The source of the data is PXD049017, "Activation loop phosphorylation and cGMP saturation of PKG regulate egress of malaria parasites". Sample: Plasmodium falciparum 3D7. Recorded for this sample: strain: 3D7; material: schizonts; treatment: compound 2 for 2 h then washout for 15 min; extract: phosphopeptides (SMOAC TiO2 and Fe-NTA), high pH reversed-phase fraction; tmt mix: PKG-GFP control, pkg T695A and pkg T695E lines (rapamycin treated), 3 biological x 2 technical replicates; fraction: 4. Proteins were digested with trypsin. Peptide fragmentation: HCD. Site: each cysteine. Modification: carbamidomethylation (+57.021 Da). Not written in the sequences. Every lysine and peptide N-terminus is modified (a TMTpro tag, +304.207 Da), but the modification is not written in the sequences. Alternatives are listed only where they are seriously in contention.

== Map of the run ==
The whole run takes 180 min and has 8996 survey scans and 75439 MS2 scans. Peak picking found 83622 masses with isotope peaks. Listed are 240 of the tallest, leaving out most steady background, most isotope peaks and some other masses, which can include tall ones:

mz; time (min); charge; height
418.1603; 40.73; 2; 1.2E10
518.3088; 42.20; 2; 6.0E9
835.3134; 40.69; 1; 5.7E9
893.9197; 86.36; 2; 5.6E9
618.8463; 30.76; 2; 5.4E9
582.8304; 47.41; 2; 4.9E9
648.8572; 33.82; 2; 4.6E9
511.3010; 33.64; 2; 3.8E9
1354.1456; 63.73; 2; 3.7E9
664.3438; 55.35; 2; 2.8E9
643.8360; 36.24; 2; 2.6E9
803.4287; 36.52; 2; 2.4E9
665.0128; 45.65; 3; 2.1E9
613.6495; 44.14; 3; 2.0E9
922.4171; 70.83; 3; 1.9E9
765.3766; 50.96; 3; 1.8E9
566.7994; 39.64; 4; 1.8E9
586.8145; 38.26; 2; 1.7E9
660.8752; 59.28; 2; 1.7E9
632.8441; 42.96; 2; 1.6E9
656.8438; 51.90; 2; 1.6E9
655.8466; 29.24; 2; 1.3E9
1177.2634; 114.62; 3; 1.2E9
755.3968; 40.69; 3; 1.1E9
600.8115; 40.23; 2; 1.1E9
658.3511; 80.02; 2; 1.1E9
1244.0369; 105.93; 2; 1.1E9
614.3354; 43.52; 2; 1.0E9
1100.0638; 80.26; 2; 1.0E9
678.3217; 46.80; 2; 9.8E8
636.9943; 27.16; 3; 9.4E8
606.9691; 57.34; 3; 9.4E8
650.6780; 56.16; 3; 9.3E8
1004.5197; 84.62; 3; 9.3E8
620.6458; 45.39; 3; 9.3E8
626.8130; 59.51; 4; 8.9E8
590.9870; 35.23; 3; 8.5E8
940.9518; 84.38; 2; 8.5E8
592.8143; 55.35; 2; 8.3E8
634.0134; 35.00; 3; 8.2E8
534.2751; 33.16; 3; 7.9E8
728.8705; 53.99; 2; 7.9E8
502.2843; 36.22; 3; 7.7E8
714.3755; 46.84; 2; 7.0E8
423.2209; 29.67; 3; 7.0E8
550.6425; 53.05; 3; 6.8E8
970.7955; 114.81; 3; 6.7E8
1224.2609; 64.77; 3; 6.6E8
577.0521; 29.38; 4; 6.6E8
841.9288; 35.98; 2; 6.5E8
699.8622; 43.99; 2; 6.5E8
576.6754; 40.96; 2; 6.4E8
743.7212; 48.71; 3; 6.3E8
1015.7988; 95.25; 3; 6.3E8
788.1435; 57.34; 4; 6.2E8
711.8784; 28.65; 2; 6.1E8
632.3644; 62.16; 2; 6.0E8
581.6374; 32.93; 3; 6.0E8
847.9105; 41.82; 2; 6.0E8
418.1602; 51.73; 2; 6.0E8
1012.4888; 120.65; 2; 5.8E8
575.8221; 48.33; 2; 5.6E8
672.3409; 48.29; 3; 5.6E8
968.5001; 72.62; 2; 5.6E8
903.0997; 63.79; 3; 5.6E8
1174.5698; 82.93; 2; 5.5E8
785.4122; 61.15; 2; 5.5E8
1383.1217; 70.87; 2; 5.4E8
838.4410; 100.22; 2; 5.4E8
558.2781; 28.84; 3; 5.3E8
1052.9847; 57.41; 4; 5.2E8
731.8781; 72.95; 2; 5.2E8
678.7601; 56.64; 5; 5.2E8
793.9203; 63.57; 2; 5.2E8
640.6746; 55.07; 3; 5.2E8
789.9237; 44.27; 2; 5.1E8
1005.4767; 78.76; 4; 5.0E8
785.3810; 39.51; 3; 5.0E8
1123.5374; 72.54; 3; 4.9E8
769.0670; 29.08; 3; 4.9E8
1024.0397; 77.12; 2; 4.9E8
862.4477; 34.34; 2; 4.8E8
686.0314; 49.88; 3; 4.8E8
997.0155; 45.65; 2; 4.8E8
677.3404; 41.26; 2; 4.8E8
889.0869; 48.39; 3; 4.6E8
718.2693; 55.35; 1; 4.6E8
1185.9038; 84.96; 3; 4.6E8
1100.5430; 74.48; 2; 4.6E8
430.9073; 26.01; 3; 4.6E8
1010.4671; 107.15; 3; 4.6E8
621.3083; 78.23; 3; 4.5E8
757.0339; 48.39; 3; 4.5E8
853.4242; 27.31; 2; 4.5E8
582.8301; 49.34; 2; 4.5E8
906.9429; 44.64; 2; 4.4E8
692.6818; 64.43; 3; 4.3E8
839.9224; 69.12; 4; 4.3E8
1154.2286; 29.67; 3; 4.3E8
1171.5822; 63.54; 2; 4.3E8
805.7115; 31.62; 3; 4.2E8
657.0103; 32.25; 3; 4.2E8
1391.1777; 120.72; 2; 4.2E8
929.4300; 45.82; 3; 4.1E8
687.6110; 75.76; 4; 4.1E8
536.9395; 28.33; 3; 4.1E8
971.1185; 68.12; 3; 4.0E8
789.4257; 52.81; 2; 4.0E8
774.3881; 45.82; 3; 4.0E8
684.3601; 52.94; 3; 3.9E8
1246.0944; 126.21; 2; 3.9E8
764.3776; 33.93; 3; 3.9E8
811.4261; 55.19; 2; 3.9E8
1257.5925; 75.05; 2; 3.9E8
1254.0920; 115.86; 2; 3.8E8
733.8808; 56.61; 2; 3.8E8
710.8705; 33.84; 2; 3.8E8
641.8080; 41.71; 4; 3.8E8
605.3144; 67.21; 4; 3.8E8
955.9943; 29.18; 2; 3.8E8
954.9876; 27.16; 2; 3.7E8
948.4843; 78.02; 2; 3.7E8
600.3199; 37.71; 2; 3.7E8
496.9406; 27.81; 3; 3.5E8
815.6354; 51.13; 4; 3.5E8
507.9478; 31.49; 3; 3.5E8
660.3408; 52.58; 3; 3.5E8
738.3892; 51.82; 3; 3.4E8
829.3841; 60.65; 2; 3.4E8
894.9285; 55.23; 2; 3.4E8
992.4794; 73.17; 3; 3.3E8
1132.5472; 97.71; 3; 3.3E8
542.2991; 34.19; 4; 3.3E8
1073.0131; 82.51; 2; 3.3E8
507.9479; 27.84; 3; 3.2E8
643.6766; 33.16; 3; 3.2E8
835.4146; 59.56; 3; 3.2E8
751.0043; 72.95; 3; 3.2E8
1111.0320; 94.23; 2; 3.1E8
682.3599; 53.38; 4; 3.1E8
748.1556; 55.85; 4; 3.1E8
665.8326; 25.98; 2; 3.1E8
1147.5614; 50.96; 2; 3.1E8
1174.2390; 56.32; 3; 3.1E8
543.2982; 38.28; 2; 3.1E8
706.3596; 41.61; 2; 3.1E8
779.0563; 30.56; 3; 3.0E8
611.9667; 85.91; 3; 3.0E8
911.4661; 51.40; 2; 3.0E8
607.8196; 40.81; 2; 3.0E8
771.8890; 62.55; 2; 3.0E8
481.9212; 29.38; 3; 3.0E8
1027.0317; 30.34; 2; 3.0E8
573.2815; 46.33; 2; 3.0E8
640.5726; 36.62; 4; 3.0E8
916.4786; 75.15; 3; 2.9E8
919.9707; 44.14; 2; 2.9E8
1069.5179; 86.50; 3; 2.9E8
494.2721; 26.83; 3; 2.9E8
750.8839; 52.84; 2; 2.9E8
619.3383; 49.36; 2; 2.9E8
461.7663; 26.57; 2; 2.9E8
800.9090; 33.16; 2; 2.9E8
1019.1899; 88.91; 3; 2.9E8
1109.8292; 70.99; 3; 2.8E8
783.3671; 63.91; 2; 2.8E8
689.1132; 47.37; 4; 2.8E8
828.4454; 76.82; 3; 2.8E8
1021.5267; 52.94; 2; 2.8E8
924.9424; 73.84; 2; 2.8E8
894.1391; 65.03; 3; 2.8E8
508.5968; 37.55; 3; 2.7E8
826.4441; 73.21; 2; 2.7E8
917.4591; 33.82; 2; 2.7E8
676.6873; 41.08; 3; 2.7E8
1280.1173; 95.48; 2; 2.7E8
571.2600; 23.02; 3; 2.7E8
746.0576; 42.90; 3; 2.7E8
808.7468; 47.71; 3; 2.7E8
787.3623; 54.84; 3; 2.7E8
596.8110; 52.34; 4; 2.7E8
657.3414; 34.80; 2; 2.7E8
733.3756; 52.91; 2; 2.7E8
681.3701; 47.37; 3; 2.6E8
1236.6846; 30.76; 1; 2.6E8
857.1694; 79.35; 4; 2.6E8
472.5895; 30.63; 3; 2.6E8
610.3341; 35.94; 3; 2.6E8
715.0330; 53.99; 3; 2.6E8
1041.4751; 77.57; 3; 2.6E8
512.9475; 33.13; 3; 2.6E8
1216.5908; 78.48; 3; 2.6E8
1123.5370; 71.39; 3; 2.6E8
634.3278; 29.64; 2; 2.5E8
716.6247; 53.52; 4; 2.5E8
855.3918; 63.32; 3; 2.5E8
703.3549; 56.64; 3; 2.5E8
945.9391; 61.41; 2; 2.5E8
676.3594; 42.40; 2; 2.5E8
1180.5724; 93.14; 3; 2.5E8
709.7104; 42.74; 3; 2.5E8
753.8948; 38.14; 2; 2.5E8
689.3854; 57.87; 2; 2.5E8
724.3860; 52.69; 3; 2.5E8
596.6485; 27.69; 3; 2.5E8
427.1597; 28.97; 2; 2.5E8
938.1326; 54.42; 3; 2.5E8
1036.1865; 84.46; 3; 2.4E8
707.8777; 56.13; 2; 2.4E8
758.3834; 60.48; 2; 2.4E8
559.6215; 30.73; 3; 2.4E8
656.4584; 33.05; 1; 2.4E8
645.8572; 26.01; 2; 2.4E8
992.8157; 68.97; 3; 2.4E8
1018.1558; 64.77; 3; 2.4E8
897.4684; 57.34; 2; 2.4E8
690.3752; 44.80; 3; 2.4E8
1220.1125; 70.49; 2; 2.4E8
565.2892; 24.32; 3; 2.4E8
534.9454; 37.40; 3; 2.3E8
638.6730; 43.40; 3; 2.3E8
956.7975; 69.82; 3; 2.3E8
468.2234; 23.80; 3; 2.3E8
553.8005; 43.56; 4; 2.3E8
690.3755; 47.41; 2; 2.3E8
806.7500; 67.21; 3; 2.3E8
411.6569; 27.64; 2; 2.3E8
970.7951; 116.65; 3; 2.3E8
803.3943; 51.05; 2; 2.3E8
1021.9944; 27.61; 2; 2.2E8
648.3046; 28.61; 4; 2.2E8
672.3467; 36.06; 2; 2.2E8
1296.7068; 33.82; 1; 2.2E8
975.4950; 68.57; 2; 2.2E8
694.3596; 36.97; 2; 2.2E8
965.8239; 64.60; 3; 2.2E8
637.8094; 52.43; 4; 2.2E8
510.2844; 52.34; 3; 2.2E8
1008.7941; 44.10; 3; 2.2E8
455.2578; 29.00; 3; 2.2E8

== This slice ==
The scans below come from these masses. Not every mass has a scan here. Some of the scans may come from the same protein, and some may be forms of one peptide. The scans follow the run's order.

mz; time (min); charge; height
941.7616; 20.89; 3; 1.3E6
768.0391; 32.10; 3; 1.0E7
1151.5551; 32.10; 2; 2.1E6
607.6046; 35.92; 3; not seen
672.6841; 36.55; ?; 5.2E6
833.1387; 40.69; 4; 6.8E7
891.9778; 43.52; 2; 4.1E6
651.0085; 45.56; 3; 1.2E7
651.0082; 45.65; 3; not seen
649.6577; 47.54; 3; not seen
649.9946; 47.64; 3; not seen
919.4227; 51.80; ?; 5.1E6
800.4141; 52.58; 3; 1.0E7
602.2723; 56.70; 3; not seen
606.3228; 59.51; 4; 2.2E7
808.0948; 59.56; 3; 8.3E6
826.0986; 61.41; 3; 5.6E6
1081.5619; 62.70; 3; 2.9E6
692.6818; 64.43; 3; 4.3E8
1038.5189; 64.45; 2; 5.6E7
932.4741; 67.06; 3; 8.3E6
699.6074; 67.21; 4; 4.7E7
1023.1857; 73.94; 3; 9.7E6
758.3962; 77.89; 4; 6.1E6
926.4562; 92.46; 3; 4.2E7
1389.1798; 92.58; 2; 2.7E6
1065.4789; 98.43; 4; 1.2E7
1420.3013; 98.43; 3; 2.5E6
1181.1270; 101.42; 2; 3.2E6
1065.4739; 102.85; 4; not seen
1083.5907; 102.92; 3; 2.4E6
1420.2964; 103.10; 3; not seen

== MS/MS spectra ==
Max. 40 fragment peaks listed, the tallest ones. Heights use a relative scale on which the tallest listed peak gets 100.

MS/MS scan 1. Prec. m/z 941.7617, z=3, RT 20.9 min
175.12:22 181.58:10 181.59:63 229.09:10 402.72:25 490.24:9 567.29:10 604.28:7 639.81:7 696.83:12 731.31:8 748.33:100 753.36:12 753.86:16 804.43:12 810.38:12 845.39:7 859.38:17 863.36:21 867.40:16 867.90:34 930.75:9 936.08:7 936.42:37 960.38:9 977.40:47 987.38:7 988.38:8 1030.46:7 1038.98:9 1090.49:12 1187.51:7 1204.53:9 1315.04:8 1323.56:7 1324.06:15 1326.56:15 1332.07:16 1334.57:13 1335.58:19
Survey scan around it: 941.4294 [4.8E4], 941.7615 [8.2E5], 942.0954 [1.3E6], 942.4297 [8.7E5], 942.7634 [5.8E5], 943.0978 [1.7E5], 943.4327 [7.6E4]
Potential peptides:
* NRNDTNNSGNNNNINDGSNNSNR (confidence 0.99)
From: Uncharacterized protein (PF3D7_0507800, Q8I425)
Explained peaks:
* 748.33 = y7
* 977.40 = y9
* 402.72 = b4^2
* 175.12 = y1
* 863.36 = y8
* 867.40 = b13^2
* 753.86 = b11^2 13C
* 804.43 = b4
* 810.38 = b12^2
* 753.36 = b11^2
* 1090.49 = y10
* 567.29 = b7^2
* 229.09 = NN internal
* 960.38 = y9-NH3
* 490.24 = y4
* 1204.53 = y11
* 731.31 = y7-NH3
* 936.08 = precursor-NH3^3
* 604.28 = y5
* 1187.51 = y11-NH3

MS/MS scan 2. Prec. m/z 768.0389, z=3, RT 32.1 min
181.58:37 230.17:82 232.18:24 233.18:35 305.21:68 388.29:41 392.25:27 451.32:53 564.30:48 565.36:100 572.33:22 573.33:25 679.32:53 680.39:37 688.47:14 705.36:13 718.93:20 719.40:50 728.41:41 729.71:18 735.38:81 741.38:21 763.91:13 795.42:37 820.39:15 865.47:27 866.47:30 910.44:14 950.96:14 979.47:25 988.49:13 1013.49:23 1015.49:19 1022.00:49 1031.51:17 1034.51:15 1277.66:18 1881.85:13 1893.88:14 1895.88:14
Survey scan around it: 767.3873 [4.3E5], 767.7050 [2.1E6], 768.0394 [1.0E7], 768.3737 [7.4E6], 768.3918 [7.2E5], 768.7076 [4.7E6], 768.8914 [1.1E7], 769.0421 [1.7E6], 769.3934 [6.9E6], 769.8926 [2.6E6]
Potential peptides:
* SGDDNKS[Phospho]DDDNK (confidence 0.99)
From: Uncharacterized protein (PF3D7_0507800, Q8I425)
Explained peaks:
* 565.36 = y2
* 735.38 = precursor-H3PO4^3
* 305.21 = intact tag
* 451.32 = y1
* 679.32 = b4
* 564.30 = b3
* 680.39 = y3
* 795.42 = y4
* 392.25 = b1
* 979.47 = y6-H3PO4
* 820.39 = b10-H3PO4^2
* 910.44 = y5
* 705.36 = b8-H3PO4^2

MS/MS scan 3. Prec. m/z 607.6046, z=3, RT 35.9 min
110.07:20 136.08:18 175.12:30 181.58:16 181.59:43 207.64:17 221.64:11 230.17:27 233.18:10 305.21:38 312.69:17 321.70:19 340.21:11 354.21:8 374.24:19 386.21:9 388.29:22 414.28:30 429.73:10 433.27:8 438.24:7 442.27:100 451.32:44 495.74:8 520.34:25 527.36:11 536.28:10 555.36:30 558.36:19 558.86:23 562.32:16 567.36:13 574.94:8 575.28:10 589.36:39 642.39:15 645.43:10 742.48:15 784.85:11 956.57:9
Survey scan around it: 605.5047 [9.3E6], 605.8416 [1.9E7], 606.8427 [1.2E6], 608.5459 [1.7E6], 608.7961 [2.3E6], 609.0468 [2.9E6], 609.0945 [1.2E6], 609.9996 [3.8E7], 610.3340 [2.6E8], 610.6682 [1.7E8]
Potential peptides:
* HISM[Oxidation]S[Phospho]CSS[Phospho]K (confidence 0.50)
* HIS[Phospho]M[Oxidation]SCSS[Phospho]K (confidence 0.40)
These differ only in where the modification sits.
From: Uncharacterized protein (PF3D7_1026600, Q8IJD6)
Explained peaks (top candidate):
* 442.27 = b1
* 451.32 = y1
* 305.21 = intact tag
* 414.28 = a1
* 555.36 = b2
* 520.34 = y2-H3PO4
* 110.07 = H immonium
* 321.70 = b3^2
* 312.69 = b3-H2O^2
* 642.39 = b3
* 221.64 = b1^2
* 527.36 = a2
* 429.73 = b5-H3PO4^2
* 575.28 = precursor-H3PO4^3 13C
* 386.21 = b4-H2O^2
* 574.94 = precursor-H3PO4^3

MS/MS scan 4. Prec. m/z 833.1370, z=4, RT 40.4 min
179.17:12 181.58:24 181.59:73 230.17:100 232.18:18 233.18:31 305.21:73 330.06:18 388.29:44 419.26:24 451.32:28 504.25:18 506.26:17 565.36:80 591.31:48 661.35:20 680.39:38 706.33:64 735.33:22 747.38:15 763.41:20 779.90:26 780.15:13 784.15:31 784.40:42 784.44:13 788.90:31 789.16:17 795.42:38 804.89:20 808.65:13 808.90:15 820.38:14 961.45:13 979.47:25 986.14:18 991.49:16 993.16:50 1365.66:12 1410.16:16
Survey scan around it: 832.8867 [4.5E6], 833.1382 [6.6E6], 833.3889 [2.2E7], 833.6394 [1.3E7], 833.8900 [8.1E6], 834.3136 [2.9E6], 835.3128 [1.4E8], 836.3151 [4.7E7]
Against scan 2, this peptide measures about 1027.42 Da heavier. Recurring here: that scan's y1, y2, y3 and y4.
Potential peptides:
* NGDDNKS[Phospho]GDDNKS[Phospho]DDDNK (confidence 0.99)
From: Uncharacterized protein (PF3D7_0507800, Q8I425)
Explained peaks:
* 565.36 = y2
* 305.21 = intact tag
* 706.33 = b4
* 591.31 = b3
* 680.39 = y3
* 795.42 = y4
* 451.32 = y1
* 979.47 = y6-H3PO4
* 419.26 = b1
* 763.41 = y8-H3PO4^2
* 661.35 = b7-H3PO4^2
* 804.89 = b10-H3PO4^2
* 808.90 = precursor-H3PO4^4 13C
* 747.38 = b9-H3PO4^2
* 820.38 = b5
* 808.65 = precursor-H3PO4^4

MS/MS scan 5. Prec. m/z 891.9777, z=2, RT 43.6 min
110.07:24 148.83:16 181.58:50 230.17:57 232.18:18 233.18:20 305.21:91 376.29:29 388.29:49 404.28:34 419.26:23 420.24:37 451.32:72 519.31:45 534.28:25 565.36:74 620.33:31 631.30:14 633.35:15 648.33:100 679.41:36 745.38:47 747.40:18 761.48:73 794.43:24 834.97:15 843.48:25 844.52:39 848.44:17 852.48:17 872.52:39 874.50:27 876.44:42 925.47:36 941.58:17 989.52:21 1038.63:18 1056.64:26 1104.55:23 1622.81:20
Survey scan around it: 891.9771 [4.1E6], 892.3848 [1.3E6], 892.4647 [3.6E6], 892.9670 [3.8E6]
Potential peptides:
* VDNNEIDNNK (confidence 0.99)
From: Uncharacterized protein (PF3D7_1026600, Q8IJD6)
Explained peaks:
* 305.21 = intact tag
* 565.36 = y2
* 451.32 = y1
* 519.31 = b2
* 876.44 = b5
* 679.41 = y3
* 404.28 = b1
* 376.29 = a1
* 794.43 = y4
* 1104.55 = b7
* 989.52 = b6
* 747.40 = b4
* 848.44 = a5
* 633.35 = b3

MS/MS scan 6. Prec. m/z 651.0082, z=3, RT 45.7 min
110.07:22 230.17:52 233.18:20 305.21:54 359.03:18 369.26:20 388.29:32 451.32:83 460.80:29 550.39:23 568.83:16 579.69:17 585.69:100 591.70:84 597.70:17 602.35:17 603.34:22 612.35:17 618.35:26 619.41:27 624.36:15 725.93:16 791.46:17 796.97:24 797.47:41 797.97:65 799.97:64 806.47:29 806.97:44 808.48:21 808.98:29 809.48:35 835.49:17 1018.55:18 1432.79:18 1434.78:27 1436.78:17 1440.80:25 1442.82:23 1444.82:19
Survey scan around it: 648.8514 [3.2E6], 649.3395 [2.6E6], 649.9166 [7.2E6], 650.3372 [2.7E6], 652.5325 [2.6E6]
Potential peptides:
* KNS[Phospho]SES[Phospho]VK (confidence 0.98)
From: Uncharacterized protein (PF3D7_1026600, Q8IJD6)
Explained peaks:
* 451.32 = y1
* 305.21 = intact tag
* 460.80 = b3-H3PO4^2
* 619.41 = y3-H3PO4
* 618.35 = precursor-H3PO4^3
* 550.39 = y2
* 369.26 = b1^2
* 1018.55 = b3
* 835.49 = y5-H3PO4
* 568.83 = b5-H3PO4^2

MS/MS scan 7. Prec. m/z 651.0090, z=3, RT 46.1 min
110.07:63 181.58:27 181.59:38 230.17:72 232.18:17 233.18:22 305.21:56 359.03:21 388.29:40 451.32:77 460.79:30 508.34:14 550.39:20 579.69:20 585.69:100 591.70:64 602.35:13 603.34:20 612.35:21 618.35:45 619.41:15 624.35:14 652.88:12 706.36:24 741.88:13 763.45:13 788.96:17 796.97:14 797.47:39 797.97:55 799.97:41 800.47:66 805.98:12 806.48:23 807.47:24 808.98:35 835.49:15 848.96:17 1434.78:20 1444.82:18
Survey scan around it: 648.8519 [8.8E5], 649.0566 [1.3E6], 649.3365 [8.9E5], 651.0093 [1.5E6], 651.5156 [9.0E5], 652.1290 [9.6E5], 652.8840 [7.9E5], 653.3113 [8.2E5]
Potential peptides:
* KNS[Phospho]SES[Phospho]VK (confidence 0.95)
From: Uncharacterized protein (PF3D7_1026600, Q8IJD6)
Explained peaks:
* 451.32 = y1
* 305.21 = intact tag
* 618.35 = precursor-H3PO4^3
* 460.79 = b3-H3PO4^2
* 550.39 = y2
* 835.49 = y5-H3PO4
* 619.41 = y3-H3PO4

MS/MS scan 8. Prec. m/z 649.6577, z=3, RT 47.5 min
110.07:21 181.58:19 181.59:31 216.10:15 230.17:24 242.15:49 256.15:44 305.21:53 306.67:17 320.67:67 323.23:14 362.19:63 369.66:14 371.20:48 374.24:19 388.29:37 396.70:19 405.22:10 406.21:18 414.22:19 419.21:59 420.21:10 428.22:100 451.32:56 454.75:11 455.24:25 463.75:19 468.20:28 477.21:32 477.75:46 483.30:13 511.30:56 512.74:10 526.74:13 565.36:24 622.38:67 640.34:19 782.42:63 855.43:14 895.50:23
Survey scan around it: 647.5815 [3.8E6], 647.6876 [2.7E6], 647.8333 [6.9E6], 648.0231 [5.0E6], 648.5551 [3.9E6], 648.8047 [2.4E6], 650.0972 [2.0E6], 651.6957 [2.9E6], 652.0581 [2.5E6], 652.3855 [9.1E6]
Potential peptides:
* S[Phospho]HETNVLCGNK (confidence 0.99)
From: Uncharacterized protein (PF3D7_1026600, Q8IJD6)
Explained peaks:
* 428.22 = b5-H3PO4^2
* 622.38 = y3
* 320.67 = b3-H3PO4^2
* 782.42 = y4
* 451.32 = y1
* 511.30 = b2-H3PO4
* 305.21 = intact tag
* 371.20 = b4-H3PO4^2
* 477.75 = b6-H3PO4^2
* 256.15 = b2-H3PO4^2
* 477.21 = b5^2
* 468.20 = b5-H2O^2
* 565.36 = y2
* 895.50 = y5
* 110.07 = H immonium
* 640.34 = b3-H3PO4
* 216.10 = TN internal
* 855.43 = b5-H3PO4
* 369.66 = b3^2
* 526.74 = b6^2

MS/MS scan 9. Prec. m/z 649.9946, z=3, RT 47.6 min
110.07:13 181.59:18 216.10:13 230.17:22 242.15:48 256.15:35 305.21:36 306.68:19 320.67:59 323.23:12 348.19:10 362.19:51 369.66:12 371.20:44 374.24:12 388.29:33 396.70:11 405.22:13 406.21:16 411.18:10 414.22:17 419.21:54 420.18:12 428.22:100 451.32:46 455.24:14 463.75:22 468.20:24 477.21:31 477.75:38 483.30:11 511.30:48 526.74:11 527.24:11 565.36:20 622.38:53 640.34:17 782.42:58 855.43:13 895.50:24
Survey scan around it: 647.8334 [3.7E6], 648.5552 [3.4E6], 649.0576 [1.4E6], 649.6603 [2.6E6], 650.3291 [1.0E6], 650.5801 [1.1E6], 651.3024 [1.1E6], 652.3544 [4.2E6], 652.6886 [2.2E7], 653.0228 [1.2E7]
Potential peptides:
* S[Phospho]HETNVLCGNK as its M+1 isotope (confidence 0.98)
From: Uncharacterized protein (PF3D7_1026600, Q8IJD6)
Explained peaks:
* 428.22 = b5-H3PO4^2
* 320.67 = b3-H3PO4^2
* 782.42 = y4
* 622.38 = y3
* 511.30 = b2-H3PO4
* 451.32 = y1
* 371.20 = b4-H3PO4^2
* 477.75 = b6-H3PO4^2
* 305.21 = intact tag
* 256.15 = b2-H3PO4^2
* 477.21 = b5^2
* 895.50 = y5
* 468.20 = b5-H2O^2
* 565.36 = y2
* 640.34 = b3-H3PO4
* 855.43 = b5-H3PO4
* 110.07 = H immonium
* 216.10 = TN internal
* 420.18 = b4^2
* 369.66 = b3^2
* 527.24 = b6^2 13C
* 526.74 = b6^2
* 411.18 = b4-H2O^2

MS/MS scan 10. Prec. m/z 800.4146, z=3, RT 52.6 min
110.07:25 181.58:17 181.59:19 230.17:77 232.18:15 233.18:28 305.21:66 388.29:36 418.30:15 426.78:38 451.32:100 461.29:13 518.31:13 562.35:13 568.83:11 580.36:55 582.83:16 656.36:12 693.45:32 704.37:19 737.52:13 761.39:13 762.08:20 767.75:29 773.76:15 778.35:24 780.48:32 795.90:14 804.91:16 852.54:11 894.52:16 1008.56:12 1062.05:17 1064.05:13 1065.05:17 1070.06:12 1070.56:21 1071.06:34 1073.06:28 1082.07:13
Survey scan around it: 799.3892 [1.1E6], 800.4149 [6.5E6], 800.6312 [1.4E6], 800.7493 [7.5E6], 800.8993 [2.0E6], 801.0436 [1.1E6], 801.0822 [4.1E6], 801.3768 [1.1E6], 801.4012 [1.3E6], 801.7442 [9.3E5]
Potential peptides:
* KDS[Phospho]NEENNSLEK (confidence 0.99)
From: Uncharacterized protein (PF3D7_1026600, Q8IJD6)
Explained peaks:
* 451.32 = y1
* 305.21 = intact tag
* 580.36 = y2
* 426.78 = b2^2
* 693.45 = y3
* 780.48 = y4
* 767.75 = precursor-H3PO4^3
* 704.37 = b7-H3PO4^2
* 804.91 = b9-H3PO4^2
* 894.52 = y5
* 582.83 = b5-H3PO4^2
* 461.29 = b3-H3PO4^2
* 737.52 = b1
* 518.31 = b4-H3PO4^2
* 562.35 = y2-H2O
* 761.39 = b8-H3PO4^2
* 1008.56 = y6
* 852.54 = b2

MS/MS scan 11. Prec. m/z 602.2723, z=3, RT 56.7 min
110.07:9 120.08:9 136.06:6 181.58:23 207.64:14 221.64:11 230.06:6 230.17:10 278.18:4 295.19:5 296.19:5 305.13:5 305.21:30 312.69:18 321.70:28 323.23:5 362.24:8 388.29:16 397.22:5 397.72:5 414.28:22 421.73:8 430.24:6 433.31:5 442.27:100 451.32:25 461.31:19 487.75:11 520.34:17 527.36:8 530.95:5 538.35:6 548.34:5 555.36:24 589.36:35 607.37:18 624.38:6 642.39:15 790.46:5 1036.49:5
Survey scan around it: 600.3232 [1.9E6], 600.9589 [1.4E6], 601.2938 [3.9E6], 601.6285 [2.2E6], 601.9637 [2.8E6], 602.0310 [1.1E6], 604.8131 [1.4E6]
Potential peptides:
* HISMS[Phospho]CS[Phospho]SK (confidence 0.50)
* HISMS[Phospho]CSS[Phospho]K (confidence 0.40)
These differ only in where the modification sits.
From: Uncharacterized protein (PF3D7_1026600, Q8IJD6)
Explained peaks (top candidate):
* 442.27 = b1
* 305.21 = intact tag
* 321.70 = b3^2
* 451.32 = y1
* 555.36 = b2
* 414.28 = a1
* 312.69 = b3-H2O^2
* 607.37 = y3-H3PO4
* 520.34 = y2-H2O
* 642.39 = b3
* 221.64 = b1^2
* 110.07 = H immonium
* 421.73 = b5-H3PO4^2
* 527.36 = a2
* 624.38 = b3-H2O
* 538.35 = y2
* 433.31 = y1-H2O
* 278.18 = b2^2

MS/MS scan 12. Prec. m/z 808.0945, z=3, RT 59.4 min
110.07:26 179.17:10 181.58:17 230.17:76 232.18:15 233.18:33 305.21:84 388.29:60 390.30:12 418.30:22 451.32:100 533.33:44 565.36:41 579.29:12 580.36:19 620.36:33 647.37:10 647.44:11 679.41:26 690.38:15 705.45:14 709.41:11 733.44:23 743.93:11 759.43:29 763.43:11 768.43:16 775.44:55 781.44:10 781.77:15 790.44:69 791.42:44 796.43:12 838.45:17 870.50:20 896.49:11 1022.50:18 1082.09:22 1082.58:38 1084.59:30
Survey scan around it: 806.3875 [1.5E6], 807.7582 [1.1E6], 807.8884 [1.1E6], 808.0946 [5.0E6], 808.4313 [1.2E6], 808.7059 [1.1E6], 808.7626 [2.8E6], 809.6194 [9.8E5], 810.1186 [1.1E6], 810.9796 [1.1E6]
Potential peptides:
* IDSIHKS[Phospho]DEEEK (confidence 0.99)
From: Uncharacterized protein (PF3D7_1026600, Q8IJD6)
Explained peaks:
* 451.32 = y1
* 305.21 = intact tag
* 775.44 = precursor-H3PO4^3
* 533.33 = b2
* 620.36 = b3
* 110.07 = H immonium
* 733.44 = b4
* 418.30 = b1
* 870.50 = b5
* 580.36 = y2
* 1022.50 = y6-H3PO4
* 838.45 = y4
* 705.45 = a4
* 796.43 = y8-H3PO4^2
* 390.30 = a1
* 896.49 = y10-H3PO4^2
* 709.41 = y3
* 743.93 = b8-H3PO4^2

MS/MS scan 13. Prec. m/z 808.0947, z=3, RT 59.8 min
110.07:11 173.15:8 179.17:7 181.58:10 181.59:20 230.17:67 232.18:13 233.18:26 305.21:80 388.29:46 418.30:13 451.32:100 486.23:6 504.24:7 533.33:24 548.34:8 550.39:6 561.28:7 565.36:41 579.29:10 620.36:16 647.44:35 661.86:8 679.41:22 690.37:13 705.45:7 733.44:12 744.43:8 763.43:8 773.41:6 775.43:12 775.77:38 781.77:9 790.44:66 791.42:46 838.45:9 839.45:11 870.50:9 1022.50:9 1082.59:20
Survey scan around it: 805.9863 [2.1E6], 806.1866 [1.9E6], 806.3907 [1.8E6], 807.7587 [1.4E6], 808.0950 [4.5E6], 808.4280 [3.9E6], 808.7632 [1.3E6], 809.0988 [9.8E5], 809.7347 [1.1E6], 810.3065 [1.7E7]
Same precursor as scan 12 and at about the same time. Recurring here: that scan's b1, b2, b3, b4, b5, y1 and y4.
Potential peptides:
* IDSIHKS[Phospho]DEEEK (confidence 0.99)
From: Uncharacterized protein (PF3D7_1026600, Q8IJD6)
Explained peaks:
* 451.32 = y1
* 305.21 = intact tag
* 533.33 = b2
* 620.36 = b3
* 418.30 = b1
* 733.44 = b4
* 775.43 = precursor-H3PO4^3
* 110.07 = H immonium
* 1022.50 = y6-H3PO4
* 870.50 = b5
* 838.45 = y4
* 705.45 = a4

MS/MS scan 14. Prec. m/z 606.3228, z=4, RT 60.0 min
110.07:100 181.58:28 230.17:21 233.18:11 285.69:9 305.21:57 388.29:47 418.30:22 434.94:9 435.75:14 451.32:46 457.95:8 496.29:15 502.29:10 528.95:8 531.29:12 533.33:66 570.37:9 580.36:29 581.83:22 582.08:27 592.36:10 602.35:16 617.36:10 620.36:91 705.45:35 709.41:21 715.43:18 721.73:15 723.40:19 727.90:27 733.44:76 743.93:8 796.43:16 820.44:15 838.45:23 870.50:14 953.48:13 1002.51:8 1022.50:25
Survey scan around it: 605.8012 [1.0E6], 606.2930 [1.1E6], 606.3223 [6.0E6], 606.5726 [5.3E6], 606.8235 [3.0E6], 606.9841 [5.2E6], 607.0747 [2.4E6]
The same neutral mass as scan 13, in a different charge state and at about the same time. Shared peaks include scan 13's b1, b2, b3, b4, b5, y1 and y4.
Potential peptides:
* IDSIHKS[Phospho]DEEEK (confidence 0.99)
From: Uncharacterized protein (PF3D7_1026600, Q8IJD6)
Explained peaks:
* 110.07 = H immonium
* 620.36 = b3
* 733.44 = b4
* 533.33 = b2
* 305.21 = intact tag
* 451.32 = y1
* 705.45 = a4
* 580.36 = y2
* 727.90 = y7-H3PO4^2
* 582.08 = precursor-H3PO4^4 13C
* 1022.50 = y6-H3PO4
* 838.45 = y4
* 418.30 = b1
* 581.83 = precursor-H3PO4^4
* 709.41 = y3
* 715.43 = b4-H2O
* 796.43 = y8-H3PO4^2
* 602.35 = b3-H2O
* 820.44 = y4-H2O
* 870.50 = b5
* 435.75 = b5^2
* 953.48 = y5
* 592.36 = a3
* 570.37 = HK internal
* 434.94 = b6^3
* 743.93 = b8-H3PO4^2
* 528.95 = b8^3

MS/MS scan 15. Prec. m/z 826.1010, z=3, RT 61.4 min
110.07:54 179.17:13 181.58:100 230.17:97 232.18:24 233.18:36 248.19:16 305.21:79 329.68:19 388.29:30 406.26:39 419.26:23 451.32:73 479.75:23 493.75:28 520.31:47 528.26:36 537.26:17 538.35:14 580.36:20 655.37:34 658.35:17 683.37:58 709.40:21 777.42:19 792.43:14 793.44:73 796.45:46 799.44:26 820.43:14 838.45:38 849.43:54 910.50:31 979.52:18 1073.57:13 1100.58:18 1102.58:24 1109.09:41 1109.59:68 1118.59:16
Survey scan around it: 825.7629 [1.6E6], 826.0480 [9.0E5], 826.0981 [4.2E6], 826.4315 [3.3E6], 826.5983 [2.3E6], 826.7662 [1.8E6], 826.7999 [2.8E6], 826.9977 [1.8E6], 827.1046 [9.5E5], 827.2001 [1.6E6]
Potential peptides:
* TNYINS[Phospho]EKEEEK (confidence 0.99)
From: Uncharacterized protein (PF3D7_1026600, Q8IJD6)
Explained peaks:
* 305.21 = intact tag
* 793.44 = precursor-H3PO4^3
* 451.32 = y1
* 683.37 = b3
* 520.31 = b2
* 796.45 = b4
* 406.26 = b1
* 838.45 = y4
* 655.37 = a3
* 910.50 = b5
* 709.40 = y3
* 580.36 = y2
* 979.52 = b6-H3PO4
* 820.43 = precursor-NH3^3

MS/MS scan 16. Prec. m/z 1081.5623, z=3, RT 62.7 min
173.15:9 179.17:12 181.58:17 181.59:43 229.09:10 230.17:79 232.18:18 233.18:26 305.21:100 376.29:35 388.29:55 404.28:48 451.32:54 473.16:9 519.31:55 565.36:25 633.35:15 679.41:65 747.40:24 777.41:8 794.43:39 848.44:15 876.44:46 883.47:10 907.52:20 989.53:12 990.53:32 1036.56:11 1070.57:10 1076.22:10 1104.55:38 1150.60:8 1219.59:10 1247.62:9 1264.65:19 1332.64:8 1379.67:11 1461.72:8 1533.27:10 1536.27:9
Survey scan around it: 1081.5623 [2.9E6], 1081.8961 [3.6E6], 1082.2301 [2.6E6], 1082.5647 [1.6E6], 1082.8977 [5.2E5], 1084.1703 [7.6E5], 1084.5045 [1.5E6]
Relative to scan 5, the neutral mass is about 1459.72 Da heavier. Shared peaks include that scan's b4, b5, b6, b7, y1, y2, y3 and y4.
Potential peptides:
* VDNNEIDNNKVDNNEIDNNK (confidence 0.99)
From: Uncharacterized protein (PF3D7_1026600, Q8IJD6)
Explained peaks:
* 305.21 = intact tag
* 679.41 = y3
* 519.31 = b2
* 451.32 = y1
* 404.28 = b1
* 876.44 = b5
* 794.43 = y4
* 1104.55 = b7
* 376.29 = a1
* 565.36 = y2
* 747.40 = b4
* 907.52 = y5
* 1264.65 = y8
* 848.44 = a5
* 633.35 = b3
* 989.53 = b6
* 1379.67 = y9
* 1036.56 = y6
* 229.09 = NN internal
* 1247.62 = y8-NH3
* 473.16 = DNNE internal
* 777.41 = y4-NH3
* 1150.60 = y7
* 1461.72 = y10-NH3
* 1332.64 = b9

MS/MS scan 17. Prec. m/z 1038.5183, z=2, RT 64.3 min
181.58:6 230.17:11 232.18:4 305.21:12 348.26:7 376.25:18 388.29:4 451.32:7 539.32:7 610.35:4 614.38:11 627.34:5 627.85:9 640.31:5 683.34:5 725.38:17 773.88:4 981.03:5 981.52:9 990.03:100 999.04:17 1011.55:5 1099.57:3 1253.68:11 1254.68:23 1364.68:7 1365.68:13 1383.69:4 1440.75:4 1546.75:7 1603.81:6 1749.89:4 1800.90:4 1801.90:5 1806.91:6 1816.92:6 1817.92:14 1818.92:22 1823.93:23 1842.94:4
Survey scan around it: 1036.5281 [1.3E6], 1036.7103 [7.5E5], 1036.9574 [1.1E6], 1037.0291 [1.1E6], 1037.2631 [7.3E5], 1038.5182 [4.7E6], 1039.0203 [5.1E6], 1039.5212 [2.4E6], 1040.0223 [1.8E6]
Potential peptides:
* AYADIES[Phospho]RGDYK (confidence 0.99)
From: Nucleoside transporter 1 (NT1, Q8IDM6)
Explained peaks:
* 376.25 = b1
* 725.38 = b4
* 305.21 = intact tag
* 1253.68 = y8-H3PO4
* 614.38 = y2
* 348.26 = a1
* 1364.68 = b10-H3PO4
* 539.32 = b2
* 451.32 = y1
* 627.34 = y8-H3PO4^2
* 1011.55 = y6-H3PO4
* 610.35 = b3

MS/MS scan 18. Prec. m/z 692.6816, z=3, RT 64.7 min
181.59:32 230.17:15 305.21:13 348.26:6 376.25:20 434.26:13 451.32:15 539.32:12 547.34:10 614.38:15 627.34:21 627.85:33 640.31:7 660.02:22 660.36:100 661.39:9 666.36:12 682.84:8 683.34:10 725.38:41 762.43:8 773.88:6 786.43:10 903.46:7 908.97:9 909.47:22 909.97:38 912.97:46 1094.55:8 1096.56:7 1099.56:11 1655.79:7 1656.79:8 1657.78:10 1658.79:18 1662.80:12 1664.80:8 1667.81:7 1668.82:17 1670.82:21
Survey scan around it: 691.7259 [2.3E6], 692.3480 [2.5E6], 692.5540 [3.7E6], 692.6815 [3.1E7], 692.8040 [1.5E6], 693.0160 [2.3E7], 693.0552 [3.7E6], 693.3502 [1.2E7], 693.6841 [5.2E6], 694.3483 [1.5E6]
The same neutral mass as scan 17, in a different charge state and at about the same time. The peaks in common include that scan's b1, b2, b4, y1 and y2.
Potential peptides:
* AYADIES[Phospho]RGDYK (confidence 0.99)
From: Nucleoside transporter 1 (NT1, Q8IDM6)
Explained peaks:
* 725.38 = b4
* 660.02 = precursor-H3PO4^3
* 627.34 = y8-H3PO4^2
* 376.25 = b1
* 614.38 = y2
* 451.32 = y1
* 305.21 = intact tag
* 539.32 = b2
* 786.43 = y4
* 683.34 = b10-H3PO4^2 13C
* 682.84 = b10-H3PO4^2
* 348.26 = a1

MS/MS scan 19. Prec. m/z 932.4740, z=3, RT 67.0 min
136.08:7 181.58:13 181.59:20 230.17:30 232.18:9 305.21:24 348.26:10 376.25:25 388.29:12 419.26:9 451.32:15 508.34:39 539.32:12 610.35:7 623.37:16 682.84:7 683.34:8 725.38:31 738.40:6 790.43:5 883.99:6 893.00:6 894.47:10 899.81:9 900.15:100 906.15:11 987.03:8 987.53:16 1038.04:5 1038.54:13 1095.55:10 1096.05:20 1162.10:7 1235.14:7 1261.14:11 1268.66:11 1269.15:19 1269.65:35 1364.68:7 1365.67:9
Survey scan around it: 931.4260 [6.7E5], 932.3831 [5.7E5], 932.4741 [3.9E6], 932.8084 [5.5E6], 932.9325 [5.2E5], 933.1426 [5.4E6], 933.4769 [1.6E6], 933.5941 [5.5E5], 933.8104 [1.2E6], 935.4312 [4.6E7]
Compared with scan 18, the neutral mass is about 719.38 Da heavier. Recurring here: that scan's b1, b2, b4 and y1.
Potential peptides:
* AYADIES[Phospho]RGDYKDDGK (confidence 0.99)
From: Nucleoside transporter 1 (NT1, Q8IDM6)
Explained peaks:
* 508.34 = y2
* 725.38 = b4
* 376.25 = b1
* 305.21 = intact tag
* 1096.05 = b14-H3PO4^2 13C
* 987.53 = y12-H3PO4^2 13C
* 623.37 = y3
* 451.32 = y1
* 1038.54 = b13-H3PO4^2 13C
* 539.32 = b2
* 1095.55 = b14-H3PO4^2
* 348.26 = a1
* 899.81 = precursor-H3PO4^3
* 1365.67 = b10-H3PO4 13C
* 987.03 = y12-H3PO4^2
* 683.34 = b10-H3PO4^2 13C
* 1364.68 = b10-H3PO4
* 136.08 = Y immonium
* 682.84 = b10-H3PO4^2
* 610.35 = b3
* 738.40 = y4
* 1038.04 = b13-H3PO4^2

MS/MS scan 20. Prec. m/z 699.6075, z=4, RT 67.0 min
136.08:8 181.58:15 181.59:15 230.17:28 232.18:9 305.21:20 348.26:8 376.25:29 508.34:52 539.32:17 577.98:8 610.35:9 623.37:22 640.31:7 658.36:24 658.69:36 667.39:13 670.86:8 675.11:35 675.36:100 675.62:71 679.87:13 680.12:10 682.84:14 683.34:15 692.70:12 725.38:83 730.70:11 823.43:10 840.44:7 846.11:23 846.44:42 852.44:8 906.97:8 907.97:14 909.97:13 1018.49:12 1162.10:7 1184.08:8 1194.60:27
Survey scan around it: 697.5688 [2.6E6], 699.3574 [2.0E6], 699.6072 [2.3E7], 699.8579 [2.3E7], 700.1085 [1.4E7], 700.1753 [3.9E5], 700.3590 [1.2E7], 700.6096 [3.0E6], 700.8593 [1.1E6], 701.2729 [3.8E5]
Same neutral mass as scan 19, in a different charge state and at about the same time. Shared peaks include that scan's b1, b2, b3, b4, y2 and y3.
Potential peptides:
* AYADIES[Phospho]RGDYKDDGK (confidence 0.90)
From: Nucleoside transporter 1 (NT1, Q8IDM6)
Explained peaks:
* 675.36 = precursor-H3PO4^4 13C
* 725.38 = b4
* 675.62 = precursor-H3PO4^4 13C2
* 508.34 = y2
* 675.11 = precursor-H3PO4^4
* 376.25 = b1
* 623.37 = y3
* 305.21 = intact tag
* 539.32 = b2
* 683.34 = b10-H3PO4^2 13C
* 682.84 = b10-H3PO4^2
* 667.39 = y6^2
* 610.35 = b3
* 348.26 = a1
* 136.08 = Y immonium

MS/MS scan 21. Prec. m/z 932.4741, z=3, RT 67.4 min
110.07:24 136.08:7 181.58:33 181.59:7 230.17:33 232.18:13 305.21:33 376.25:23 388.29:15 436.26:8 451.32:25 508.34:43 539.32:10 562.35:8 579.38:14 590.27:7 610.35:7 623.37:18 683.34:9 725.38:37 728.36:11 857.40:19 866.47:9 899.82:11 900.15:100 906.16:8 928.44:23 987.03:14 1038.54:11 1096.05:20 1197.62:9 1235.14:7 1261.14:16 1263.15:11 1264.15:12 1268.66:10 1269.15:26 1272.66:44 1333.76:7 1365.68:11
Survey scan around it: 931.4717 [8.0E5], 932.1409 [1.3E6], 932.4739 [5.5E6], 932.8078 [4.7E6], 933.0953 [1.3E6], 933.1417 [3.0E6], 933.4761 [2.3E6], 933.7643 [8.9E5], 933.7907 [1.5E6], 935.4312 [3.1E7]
The same precursor as scan 19 and at about the same time. Shared peaks include that scan's b1, b2, b3, b4, y1, y2 and y3.
Potential peptides:
* AYADIES[Phospho]RGDYKDDGK (confidence 0.98)
From: Nucleoside transporter 1 (NT1, Q8IDM6)
Explained peaks:
* 508.34 = y2
* 725.38 = b4
* 305.21 = intact tag
* 451.32 = y1
* 376.25 = b1
* 623.37 = y3
* 987.03 = y12-H3PO4^2
* 899.82 = precursor-H3PO4^3
* 539.32 = b2
* 1333.76 = y6
* 610.35 = b3
* 136.08 = Y immonium

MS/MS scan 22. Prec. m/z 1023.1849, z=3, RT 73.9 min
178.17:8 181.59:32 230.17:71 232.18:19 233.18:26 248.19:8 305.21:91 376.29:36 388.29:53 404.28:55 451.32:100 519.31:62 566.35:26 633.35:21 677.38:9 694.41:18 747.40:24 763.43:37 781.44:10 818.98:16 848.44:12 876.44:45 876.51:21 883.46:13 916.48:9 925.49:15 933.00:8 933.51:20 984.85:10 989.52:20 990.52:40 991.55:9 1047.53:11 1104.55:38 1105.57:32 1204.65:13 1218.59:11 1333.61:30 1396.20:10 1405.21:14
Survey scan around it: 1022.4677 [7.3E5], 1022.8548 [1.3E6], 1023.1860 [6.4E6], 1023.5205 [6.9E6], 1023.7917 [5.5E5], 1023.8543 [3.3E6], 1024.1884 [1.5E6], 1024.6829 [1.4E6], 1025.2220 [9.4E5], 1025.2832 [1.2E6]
Potential peptides:
* VDNNEIDNDKVDNIS[Phospho]QDK (confidence 0.99)
From: Uncharacterized protein (PF3D7_1026600, Q8IJD6)
Explained peaks:
* 451.32 = y1
* 305.21 = intact tag
* 519.31 = b2
* 404.28 = b1
* 876.44 = b5
* 990.52 = b12^2
* 1104.55 = b7
* 763.43 = y4-H3PO4
* 376.29 = a1
* 1333.61 = b9
* 566.35 = y2
* 747.40 = b4
* 633.35 = b3
* 876.51 = y5-H3PO4
* 989.52 = b6
* 933.51 = y11-H3PO4^2
* 694.41 = y3
* 818.98 = y9-H3PO4^2
* 925.49 = y10^2
* 1204.65 = y8-H3PO4
* 883.46 = b10^2
* 848.44 = a5
* 1047.53 = b13^2
* 1218.59 = b8
* 677.38 = y3-NH3
* 933.00 = b11^2

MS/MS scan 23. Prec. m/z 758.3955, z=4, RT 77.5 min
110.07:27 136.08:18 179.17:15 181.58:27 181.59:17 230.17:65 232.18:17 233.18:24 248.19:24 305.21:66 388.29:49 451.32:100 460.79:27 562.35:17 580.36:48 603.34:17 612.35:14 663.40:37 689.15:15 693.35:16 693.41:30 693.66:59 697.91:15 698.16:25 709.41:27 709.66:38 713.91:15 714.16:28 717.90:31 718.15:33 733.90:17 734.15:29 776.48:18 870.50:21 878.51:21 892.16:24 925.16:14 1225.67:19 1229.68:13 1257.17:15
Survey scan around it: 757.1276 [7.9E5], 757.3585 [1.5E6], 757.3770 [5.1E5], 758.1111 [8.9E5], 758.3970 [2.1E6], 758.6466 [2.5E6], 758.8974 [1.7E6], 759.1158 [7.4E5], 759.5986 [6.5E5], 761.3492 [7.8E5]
Potential peptides:
* KNS[Phospho]SES[Phospho]VKEEIM[Oxidation]EK (confidence 0.35)
* KNS[Phospho]S[Phospho]ESVKEEIM[Oxidation]EK (confidence 0.20)
These differ only in where the modification sits.
From: Uncharacterized protein (PF3D7_1026600, Q8IJD6), if the peptide is right
Explained peaks (top candidate):
* 451.32 = y1
* 305.21 = intact tag
* 580.36 = y2
* 663.40 = y3-CH4SO
* 734.15 = precursor-H3PO4^4 13C
* 460.79 = b3-H3PO4^2
* 776.48 = y4-CH4SO
* 562.35 = y2-H2O
* 733.90 = precursor-H3PO4^4

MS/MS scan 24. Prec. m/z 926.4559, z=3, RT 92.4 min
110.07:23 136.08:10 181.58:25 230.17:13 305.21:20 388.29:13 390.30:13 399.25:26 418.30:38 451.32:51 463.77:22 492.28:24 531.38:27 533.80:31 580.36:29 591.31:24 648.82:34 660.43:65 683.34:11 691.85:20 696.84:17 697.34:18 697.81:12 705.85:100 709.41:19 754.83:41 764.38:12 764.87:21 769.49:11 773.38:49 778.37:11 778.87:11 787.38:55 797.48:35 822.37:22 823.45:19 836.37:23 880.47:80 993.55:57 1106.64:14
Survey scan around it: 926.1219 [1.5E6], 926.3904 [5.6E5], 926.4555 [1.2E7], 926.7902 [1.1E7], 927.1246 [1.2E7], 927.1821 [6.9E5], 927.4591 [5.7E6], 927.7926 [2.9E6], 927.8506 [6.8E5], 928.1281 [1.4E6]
Potential peptides:
* IIEHEGT[Phospho]DDNYILGNEEK (confidence 0.99)
From: Uncharacterized protein (PF3D7_1026600, Q8IJD6)
Explained peaks:
* 705.85 = b10-H3PO4^2
* 880.47 = y5
* 660.43 = b3
* 993.55 = y6
* 787.38 = b11-H3PO4^2
* 451.32 = y1
* 754.83 = b10^2
* 418.30 = b1
* 797.48 = b4
* 648.82 = b9-H3PO4^2
* 533.80 = b7-H3PO4^2
* 580.36 = y2
* 531.38 = b2
* 399.25 = b4^2
* 492.28 = b6^2
* 591.31 = b8-H3PO4^2
* 836.37 = b11^2
* 110.07 = H immonium
* 463.77 = b5^2
* 305.21 = intact tag
* 709.41 = y3
* 823.45 = y4
* 1106.64 = y7
* 390.30 = a1
* 697.81 = b9^2
* 769.49 = a4
* 136.08 = Y immonium

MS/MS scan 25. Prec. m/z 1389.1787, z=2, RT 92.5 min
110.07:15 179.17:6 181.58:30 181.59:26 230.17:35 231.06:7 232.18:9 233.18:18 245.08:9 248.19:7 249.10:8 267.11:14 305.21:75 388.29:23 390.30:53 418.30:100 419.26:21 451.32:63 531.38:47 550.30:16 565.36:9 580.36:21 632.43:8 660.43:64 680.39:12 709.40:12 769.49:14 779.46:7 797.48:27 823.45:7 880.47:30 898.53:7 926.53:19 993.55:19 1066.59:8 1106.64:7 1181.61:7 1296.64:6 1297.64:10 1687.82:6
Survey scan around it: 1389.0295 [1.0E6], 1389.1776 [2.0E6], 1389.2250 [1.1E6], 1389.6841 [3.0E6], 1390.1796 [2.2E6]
Same neutral mass as scan 24, in a different charge state and at about the same time. Recurring here: that scan's b4, y1, y2, y3, y4, y5, y6 and y7.
Potential peptides:
* IIEHEGT[Phospho]DDNYILGNEEK (confidence 0.95)
* IIEHEGTDDNY[Phospho]ILGNEEK (confidence 0.05)
These differ only in where the modification sits.
From: Uncharacterized protein (PF3D7_1026600, Q8IJD6)
Explained peaks (top candidate):
* 418.30 = b1
* 305.21 = intact tag
* 660.43 = b3
* 451.32 = y1
* 390.30 = a1
* 531.38 = b2
* 880.47 = y5
* 797.48 = b4
* 580.36 = y2
* 926.53 = b5
* 993.55 = y6
* 110.07 = H immonium
* 769.49 = a4
* 267.11 = EH internal
* 709.40 = y3
* 632.43 = a3
* 249.10 = EH-H2O internal
* 1066.59 = b7-H3PO4
* 1181.61 = b8-H3PO4
* 823.45 = y4
* 898.53 = a5
* 1106.64 = y7
* 231.06 = DD internal
* 1296.64 = b9-H3PO4

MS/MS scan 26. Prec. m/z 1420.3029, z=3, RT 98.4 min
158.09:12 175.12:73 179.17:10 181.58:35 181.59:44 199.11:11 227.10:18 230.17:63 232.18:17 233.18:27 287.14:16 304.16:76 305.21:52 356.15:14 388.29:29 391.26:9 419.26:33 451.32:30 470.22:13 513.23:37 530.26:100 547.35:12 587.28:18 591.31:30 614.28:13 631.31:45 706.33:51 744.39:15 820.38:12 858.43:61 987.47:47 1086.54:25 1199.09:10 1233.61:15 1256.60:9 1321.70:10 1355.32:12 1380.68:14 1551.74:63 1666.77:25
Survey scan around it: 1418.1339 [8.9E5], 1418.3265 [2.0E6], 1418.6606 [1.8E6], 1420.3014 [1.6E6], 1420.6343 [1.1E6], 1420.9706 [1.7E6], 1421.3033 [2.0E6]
Potential peptides:
* NGDDNKS[Phospho]DDDNKS[Phospho]DDGNFFVENITPEER (confidence 0.99)
From: Uncharacterized protein (PF3D7_0507800, Q8I425)
Explained peaks:
* 530.26 = y4
* 304.16 = y2
* 175.12 = y1
* 1551.74 = y13
* 858.43 = y7
* 305.21 = intact tag
* 706.33 = b4
* 987.47 = y8
* 631.31 = y5
* 513.23 = y4-NH3
* 419.26 = b1
* 591.31 = b3
* 1086.54 = y9
* 1666.77 = y14
* 227.10 = PE internal
* 287.14 = y2-NH3
* 1233.61 = y10
* 744.39 = y6
* 1380.68 = y11
* 356.15 = PEE internal
* 614.28 = y5-NH3
* 158.09 = y1-NH3
* 820.38 = b5
* 547.35 = NK internal
* 199.11 = TP internal
* 1199.09 = y18-H3PO4^2
* 1321.70 = b7-H3PO4
* 391.26 = a1
* 1256.60 = y19-H3PO4^2

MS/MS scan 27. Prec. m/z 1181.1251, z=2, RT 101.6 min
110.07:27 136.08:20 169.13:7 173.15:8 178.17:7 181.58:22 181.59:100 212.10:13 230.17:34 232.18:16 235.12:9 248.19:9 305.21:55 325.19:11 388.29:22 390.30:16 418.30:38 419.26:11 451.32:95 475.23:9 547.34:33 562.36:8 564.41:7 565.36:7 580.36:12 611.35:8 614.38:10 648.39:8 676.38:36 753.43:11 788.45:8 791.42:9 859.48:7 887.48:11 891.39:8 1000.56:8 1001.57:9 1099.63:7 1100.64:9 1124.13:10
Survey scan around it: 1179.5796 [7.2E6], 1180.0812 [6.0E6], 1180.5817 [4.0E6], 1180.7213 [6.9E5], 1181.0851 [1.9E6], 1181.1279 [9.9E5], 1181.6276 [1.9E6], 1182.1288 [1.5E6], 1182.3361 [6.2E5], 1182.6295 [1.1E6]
Potential peptides:
* IEEPNLVAES[Phospho]TTIEK (confidence 0.50)
* IEEPNLVAEST[Phospho]TIEK (confidence 0.25)
* IEEPNLVAESTT[Phospho]IEK (confidence 0.20)
These differ only in where the modification sits.
From: Uncharacterized protein (PF3D7_1026600, Q8IJD6)
Explained peaks (top candidate):
* 451.32 = y1
* 305.21 = intact tag
* 418.30 = b1
* 676.38 = b3
* 547.34 = b2
* 390.30 = a1
* 580.36 = y2
* 887.48 = b5
* 325.19 = PNL internal
* 1001.57 = b6 13C
* 1100.64 = b7 13C
* 1000.56 = b6
* 562.36 = y2-H2O
* 648.39 = a3
* 1099.63 = b7
* 859.48 = a5

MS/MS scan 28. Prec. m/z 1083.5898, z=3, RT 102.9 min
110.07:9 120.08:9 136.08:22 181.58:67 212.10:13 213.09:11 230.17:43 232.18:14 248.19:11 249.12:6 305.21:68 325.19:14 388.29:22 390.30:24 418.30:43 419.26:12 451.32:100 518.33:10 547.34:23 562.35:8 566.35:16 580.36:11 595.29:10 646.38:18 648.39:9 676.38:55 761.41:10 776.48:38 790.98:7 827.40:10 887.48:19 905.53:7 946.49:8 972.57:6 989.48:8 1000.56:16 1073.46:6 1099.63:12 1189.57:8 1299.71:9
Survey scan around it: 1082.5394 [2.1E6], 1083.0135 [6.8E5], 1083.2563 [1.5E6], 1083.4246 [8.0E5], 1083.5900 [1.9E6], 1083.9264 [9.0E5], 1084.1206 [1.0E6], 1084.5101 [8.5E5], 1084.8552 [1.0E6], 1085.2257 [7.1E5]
Potential peptides:
* IEEPNLVAES[Phospho]TTIEKEPIDK as its M+1 isotope (confidence 0.50)
* IEEPNLVAESTT[Phospho]IEKEPIDK as its M+1 isotope (confidence 0.25)
* IEEPNLVAEST[Phospho]TIEKEPIDK as its M+1 isotope (confidence 0.25)
These differ only in where the modification sits.
From: Uncharacterized protein (PF3D7_1026600, Q8IJD6)
Explained peaks (top candidate):
* 451.32 = y1
* 305.21 = intact tag
* 676.38 = b3
* 418.30 = b1
* 776.48 = y4
* 390.30 = a1
* 547.34 = b2
* 887.48 = b5
* 566.35 = y2
* 1000.56 = b6
* 325.19 = PNL internal
* 212.10 = PN internal
* 1099.63 = b7
* 648.39 = a3
* 1299.71 = b9
* 562.35 = EK internal
* 905.53 = y5
* 972.57 = a6

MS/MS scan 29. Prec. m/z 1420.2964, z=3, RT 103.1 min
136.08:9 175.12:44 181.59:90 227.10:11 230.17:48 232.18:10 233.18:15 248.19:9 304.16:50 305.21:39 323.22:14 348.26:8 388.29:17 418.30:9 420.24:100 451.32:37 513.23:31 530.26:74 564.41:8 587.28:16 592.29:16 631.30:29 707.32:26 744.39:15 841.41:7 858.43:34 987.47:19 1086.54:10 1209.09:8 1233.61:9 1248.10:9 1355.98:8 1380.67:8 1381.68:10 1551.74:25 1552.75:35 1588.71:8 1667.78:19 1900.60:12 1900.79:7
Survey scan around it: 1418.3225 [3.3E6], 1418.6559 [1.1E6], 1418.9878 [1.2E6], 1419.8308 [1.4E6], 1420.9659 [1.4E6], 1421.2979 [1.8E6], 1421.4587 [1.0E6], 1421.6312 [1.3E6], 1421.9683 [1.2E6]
Same precursor as scan 26, but 5 min later. Shared peaks include that scan's y5, y6, y7, y8, y9, y10, y11 and y13.
Potential peptides:
* NGDDNKS[Phospho]DDDNKS[Phospho]DDGNFFVENITPEER (confidence 0.90)
From: Uncharacterized protein (PF3D7_0507800, Q8I425)
Explained peaks:
* 530.26 = y4
* 304.16 = y2
* 175.12 = y1
* 305.21 = intact tag
* 1552.75 = y13 13C
* 858.43 = y7
* 513.23 = y4-NH3
* 631.30 = y5
* 1551.74 = y13
* 987.47 = y8
* 744.39 = y6
* 1086.54 = y9
* 1381.68 = y11 13C
* 1233.61 = y10
* 1380.67 = y11
* 841.41 = y7-NH3

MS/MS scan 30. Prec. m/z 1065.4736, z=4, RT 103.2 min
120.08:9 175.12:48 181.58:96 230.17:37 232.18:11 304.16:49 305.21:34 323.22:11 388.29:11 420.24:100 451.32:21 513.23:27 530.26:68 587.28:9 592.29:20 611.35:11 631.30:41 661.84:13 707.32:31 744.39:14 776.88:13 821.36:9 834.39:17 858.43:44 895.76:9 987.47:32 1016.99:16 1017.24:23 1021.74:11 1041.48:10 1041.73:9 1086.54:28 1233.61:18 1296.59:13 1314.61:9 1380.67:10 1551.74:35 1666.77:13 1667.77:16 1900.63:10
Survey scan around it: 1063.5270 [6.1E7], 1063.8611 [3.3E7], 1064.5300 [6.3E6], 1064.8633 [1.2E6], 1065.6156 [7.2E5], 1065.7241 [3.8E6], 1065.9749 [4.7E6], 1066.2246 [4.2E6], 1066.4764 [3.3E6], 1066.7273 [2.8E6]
Same neutral mass as scan 29, in a different charge state and at about the same time. Shared peaks include that scan's y5, y6, y7, y8, y9, y10, y11 and y13.
Potential peptides:
* NGDDNKS[Phospho]DDDNKS[Phospho]DDGNFFVENITPEER (confidence 0.90)
From: Uncharacterized protein (PF3D7_0507800, Q8I425)
Explained peaks:
* 530.26 = y4
* 304.16 = y2
* 175.12 = y1
* 858.43 = y7
* 631.30 = y5
* 1551.74 = y13
* 305.21 = intact tag
* 987.47 = y8
* 1086.54 = y9
* 513.23 = y4-NH3
* 1233.61 = y10
* 1667.77 = y14 13C
* 744.39 = y6
* 1666.77 = y14
* 1296.59 = y19-H2O^2
* 1380.67 = y11
* 120.08 = F immonium

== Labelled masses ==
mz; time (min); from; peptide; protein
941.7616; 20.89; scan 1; NRNDTNNSGNNNNINDGSNNSNR; Uncharacterized protein (Q8I425)
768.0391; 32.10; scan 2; SGDDNKS[Phospho]DDDNK; Uncharacterized protein (Q8I425)
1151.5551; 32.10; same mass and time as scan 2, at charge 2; SGDDNKS[Phospho]DDDNK; Uncharacterized protein (Q8I425)
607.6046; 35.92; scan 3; HISM[Oxidation]S[Phospho]CSS[Phospho]K (site uncertain); Uncharacterized protein (Q8IJD6)
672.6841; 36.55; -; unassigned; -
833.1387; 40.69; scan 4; NGDDNKS[Phospho]GDDNKS[Phospho]DDDNK; Uncharacterized protein (Q8I425)
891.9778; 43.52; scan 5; VDNNEIDNNK; Uncharacterized protein (Q8IJD6)
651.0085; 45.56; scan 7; KNS[Phospho]SES[Phospho]VK; Uncharacterized protein (Q8IJD6)
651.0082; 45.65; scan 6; KNS[Phospho]SES[Phospho]VK; Uncharacterized protein (Q8IJD6)
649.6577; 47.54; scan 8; S[Phospho]HETNVLCGNK; Uncharacterized protein (Q8IJD6)
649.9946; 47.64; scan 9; S[Phospho]HETNVLCGNK as its M+1 isotope; Uncharacterized protein (Q8IJD6)
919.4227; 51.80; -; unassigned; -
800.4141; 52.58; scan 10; KDS[Phospho]NEENNSLEK; Uncharacterized protein (Q8IJD6)
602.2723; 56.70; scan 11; HISMS[Phospho]CS[Phospho]SK (site uncertain); Uncharacterized protein (Q8IJD6)
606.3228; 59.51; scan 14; IDSIHKS[Phospho]DEEEK; Uncharacterized protein (Q8IJD6)
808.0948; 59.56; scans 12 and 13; IDSIHKS[Phospho]DEEEK; Uncharacterized protein (Q8IJD6)
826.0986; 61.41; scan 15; TNYINS[Phospho]EKEEEK; Uncharacterized protein (Q8IJD6)
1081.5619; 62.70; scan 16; VDNNEIDNNKVDNNEIDNNK; Uncharacterized protein (Q8IJD6)
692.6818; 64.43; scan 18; AYADIES[Phospho]RGDYK; NT1
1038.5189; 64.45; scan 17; AYADIES[Phospho]RGDYK; NT1
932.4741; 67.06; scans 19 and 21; AYADIES[Phospho]RGDYKDDGK; NT1
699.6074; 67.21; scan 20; AYADIES[Phospho]RGDYKDDGK; NT1
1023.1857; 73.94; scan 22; VDNNEIDNDKVDNIS[Phospho]QDK; Uncharacterized protein (Q8IJD6)
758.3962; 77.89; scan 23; KNS[Phospho]SES[Phospho]VKEEIM[Oxidation]EK (only a guess); Uncharacterized protein (Q8IJD6), if the peptide is right
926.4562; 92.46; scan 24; IIEHEGT[Phospho]DDNYILGNEEK; Uncharacterized protein (Q8IJD6)
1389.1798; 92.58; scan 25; IIEHEGT[Phospho]DDNYILGNEEK (site uncertain); Uncharacterized protein (Q8IJD6)
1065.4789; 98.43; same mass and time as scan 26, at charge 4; NGDDNKS[Phospho]DDDNKS[Phospho]DDGNFFVENITPEER; Uncharacterized protein (Q8I425)
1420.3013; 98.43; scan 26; NGDDNKS[Phospho]DDDNKS[Phospho]DDGNFFVENITPEER; Uncharacterized protein (Q8I425)
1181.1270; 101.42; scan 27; IEEPNLVAES[Phospho]TTIEK (site uncertain); Uncharacterized protein (Q8IJD6)
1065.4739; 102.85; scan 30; NGDDNKS[Phospho]DDDNKS[Phospho]DDGNFFVENITPEER; Uncharacterized protein (Q8I425)
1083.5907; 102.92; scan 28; IEEPNLVAES[Phospho]TTIEKEPIDK as its M+1 isotope (site uncertain); Uncharacterized protein (Q8IJD6)
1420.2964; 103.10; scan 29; NGDDNKS[Phospho]DDDNKS[Phospho]DDGNFFVENITPEER; Uncharacterized protein (Q8I425)

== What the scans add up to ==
- Scans 1, 2, 4, 26, 29 and 30: 4 peptides of Uncharacterized protein (PF3D7_0507800, Q8I425). These scans cover residues 1046-1063, 1070-1097 and 1151-1173 of its 1527 residues.
- Scans 3, 5, 6, 7, 8, 9, 10, 11, 12, 13, 14, 15, 16, 22, 24, 25, 27 and 28: 12 peptides of Uncharacterized protein (PF3D7_1026600, Q8IJD6). These scans cover residues 390-407, 423-433, 460-468, 966-977, 1080-1087, 1273-1284, 1477-1488, 1535-1554, 1585-1602 and 1610-1629 of its 1692 residues. Scan 23 may belong here too.
- Scans 17, 18, 19, 20 and 21: 2 peptides of Nucleoside transporter 1 (NT1, Q8IDM6). These scans cover residues 10-25 of its 422 residues.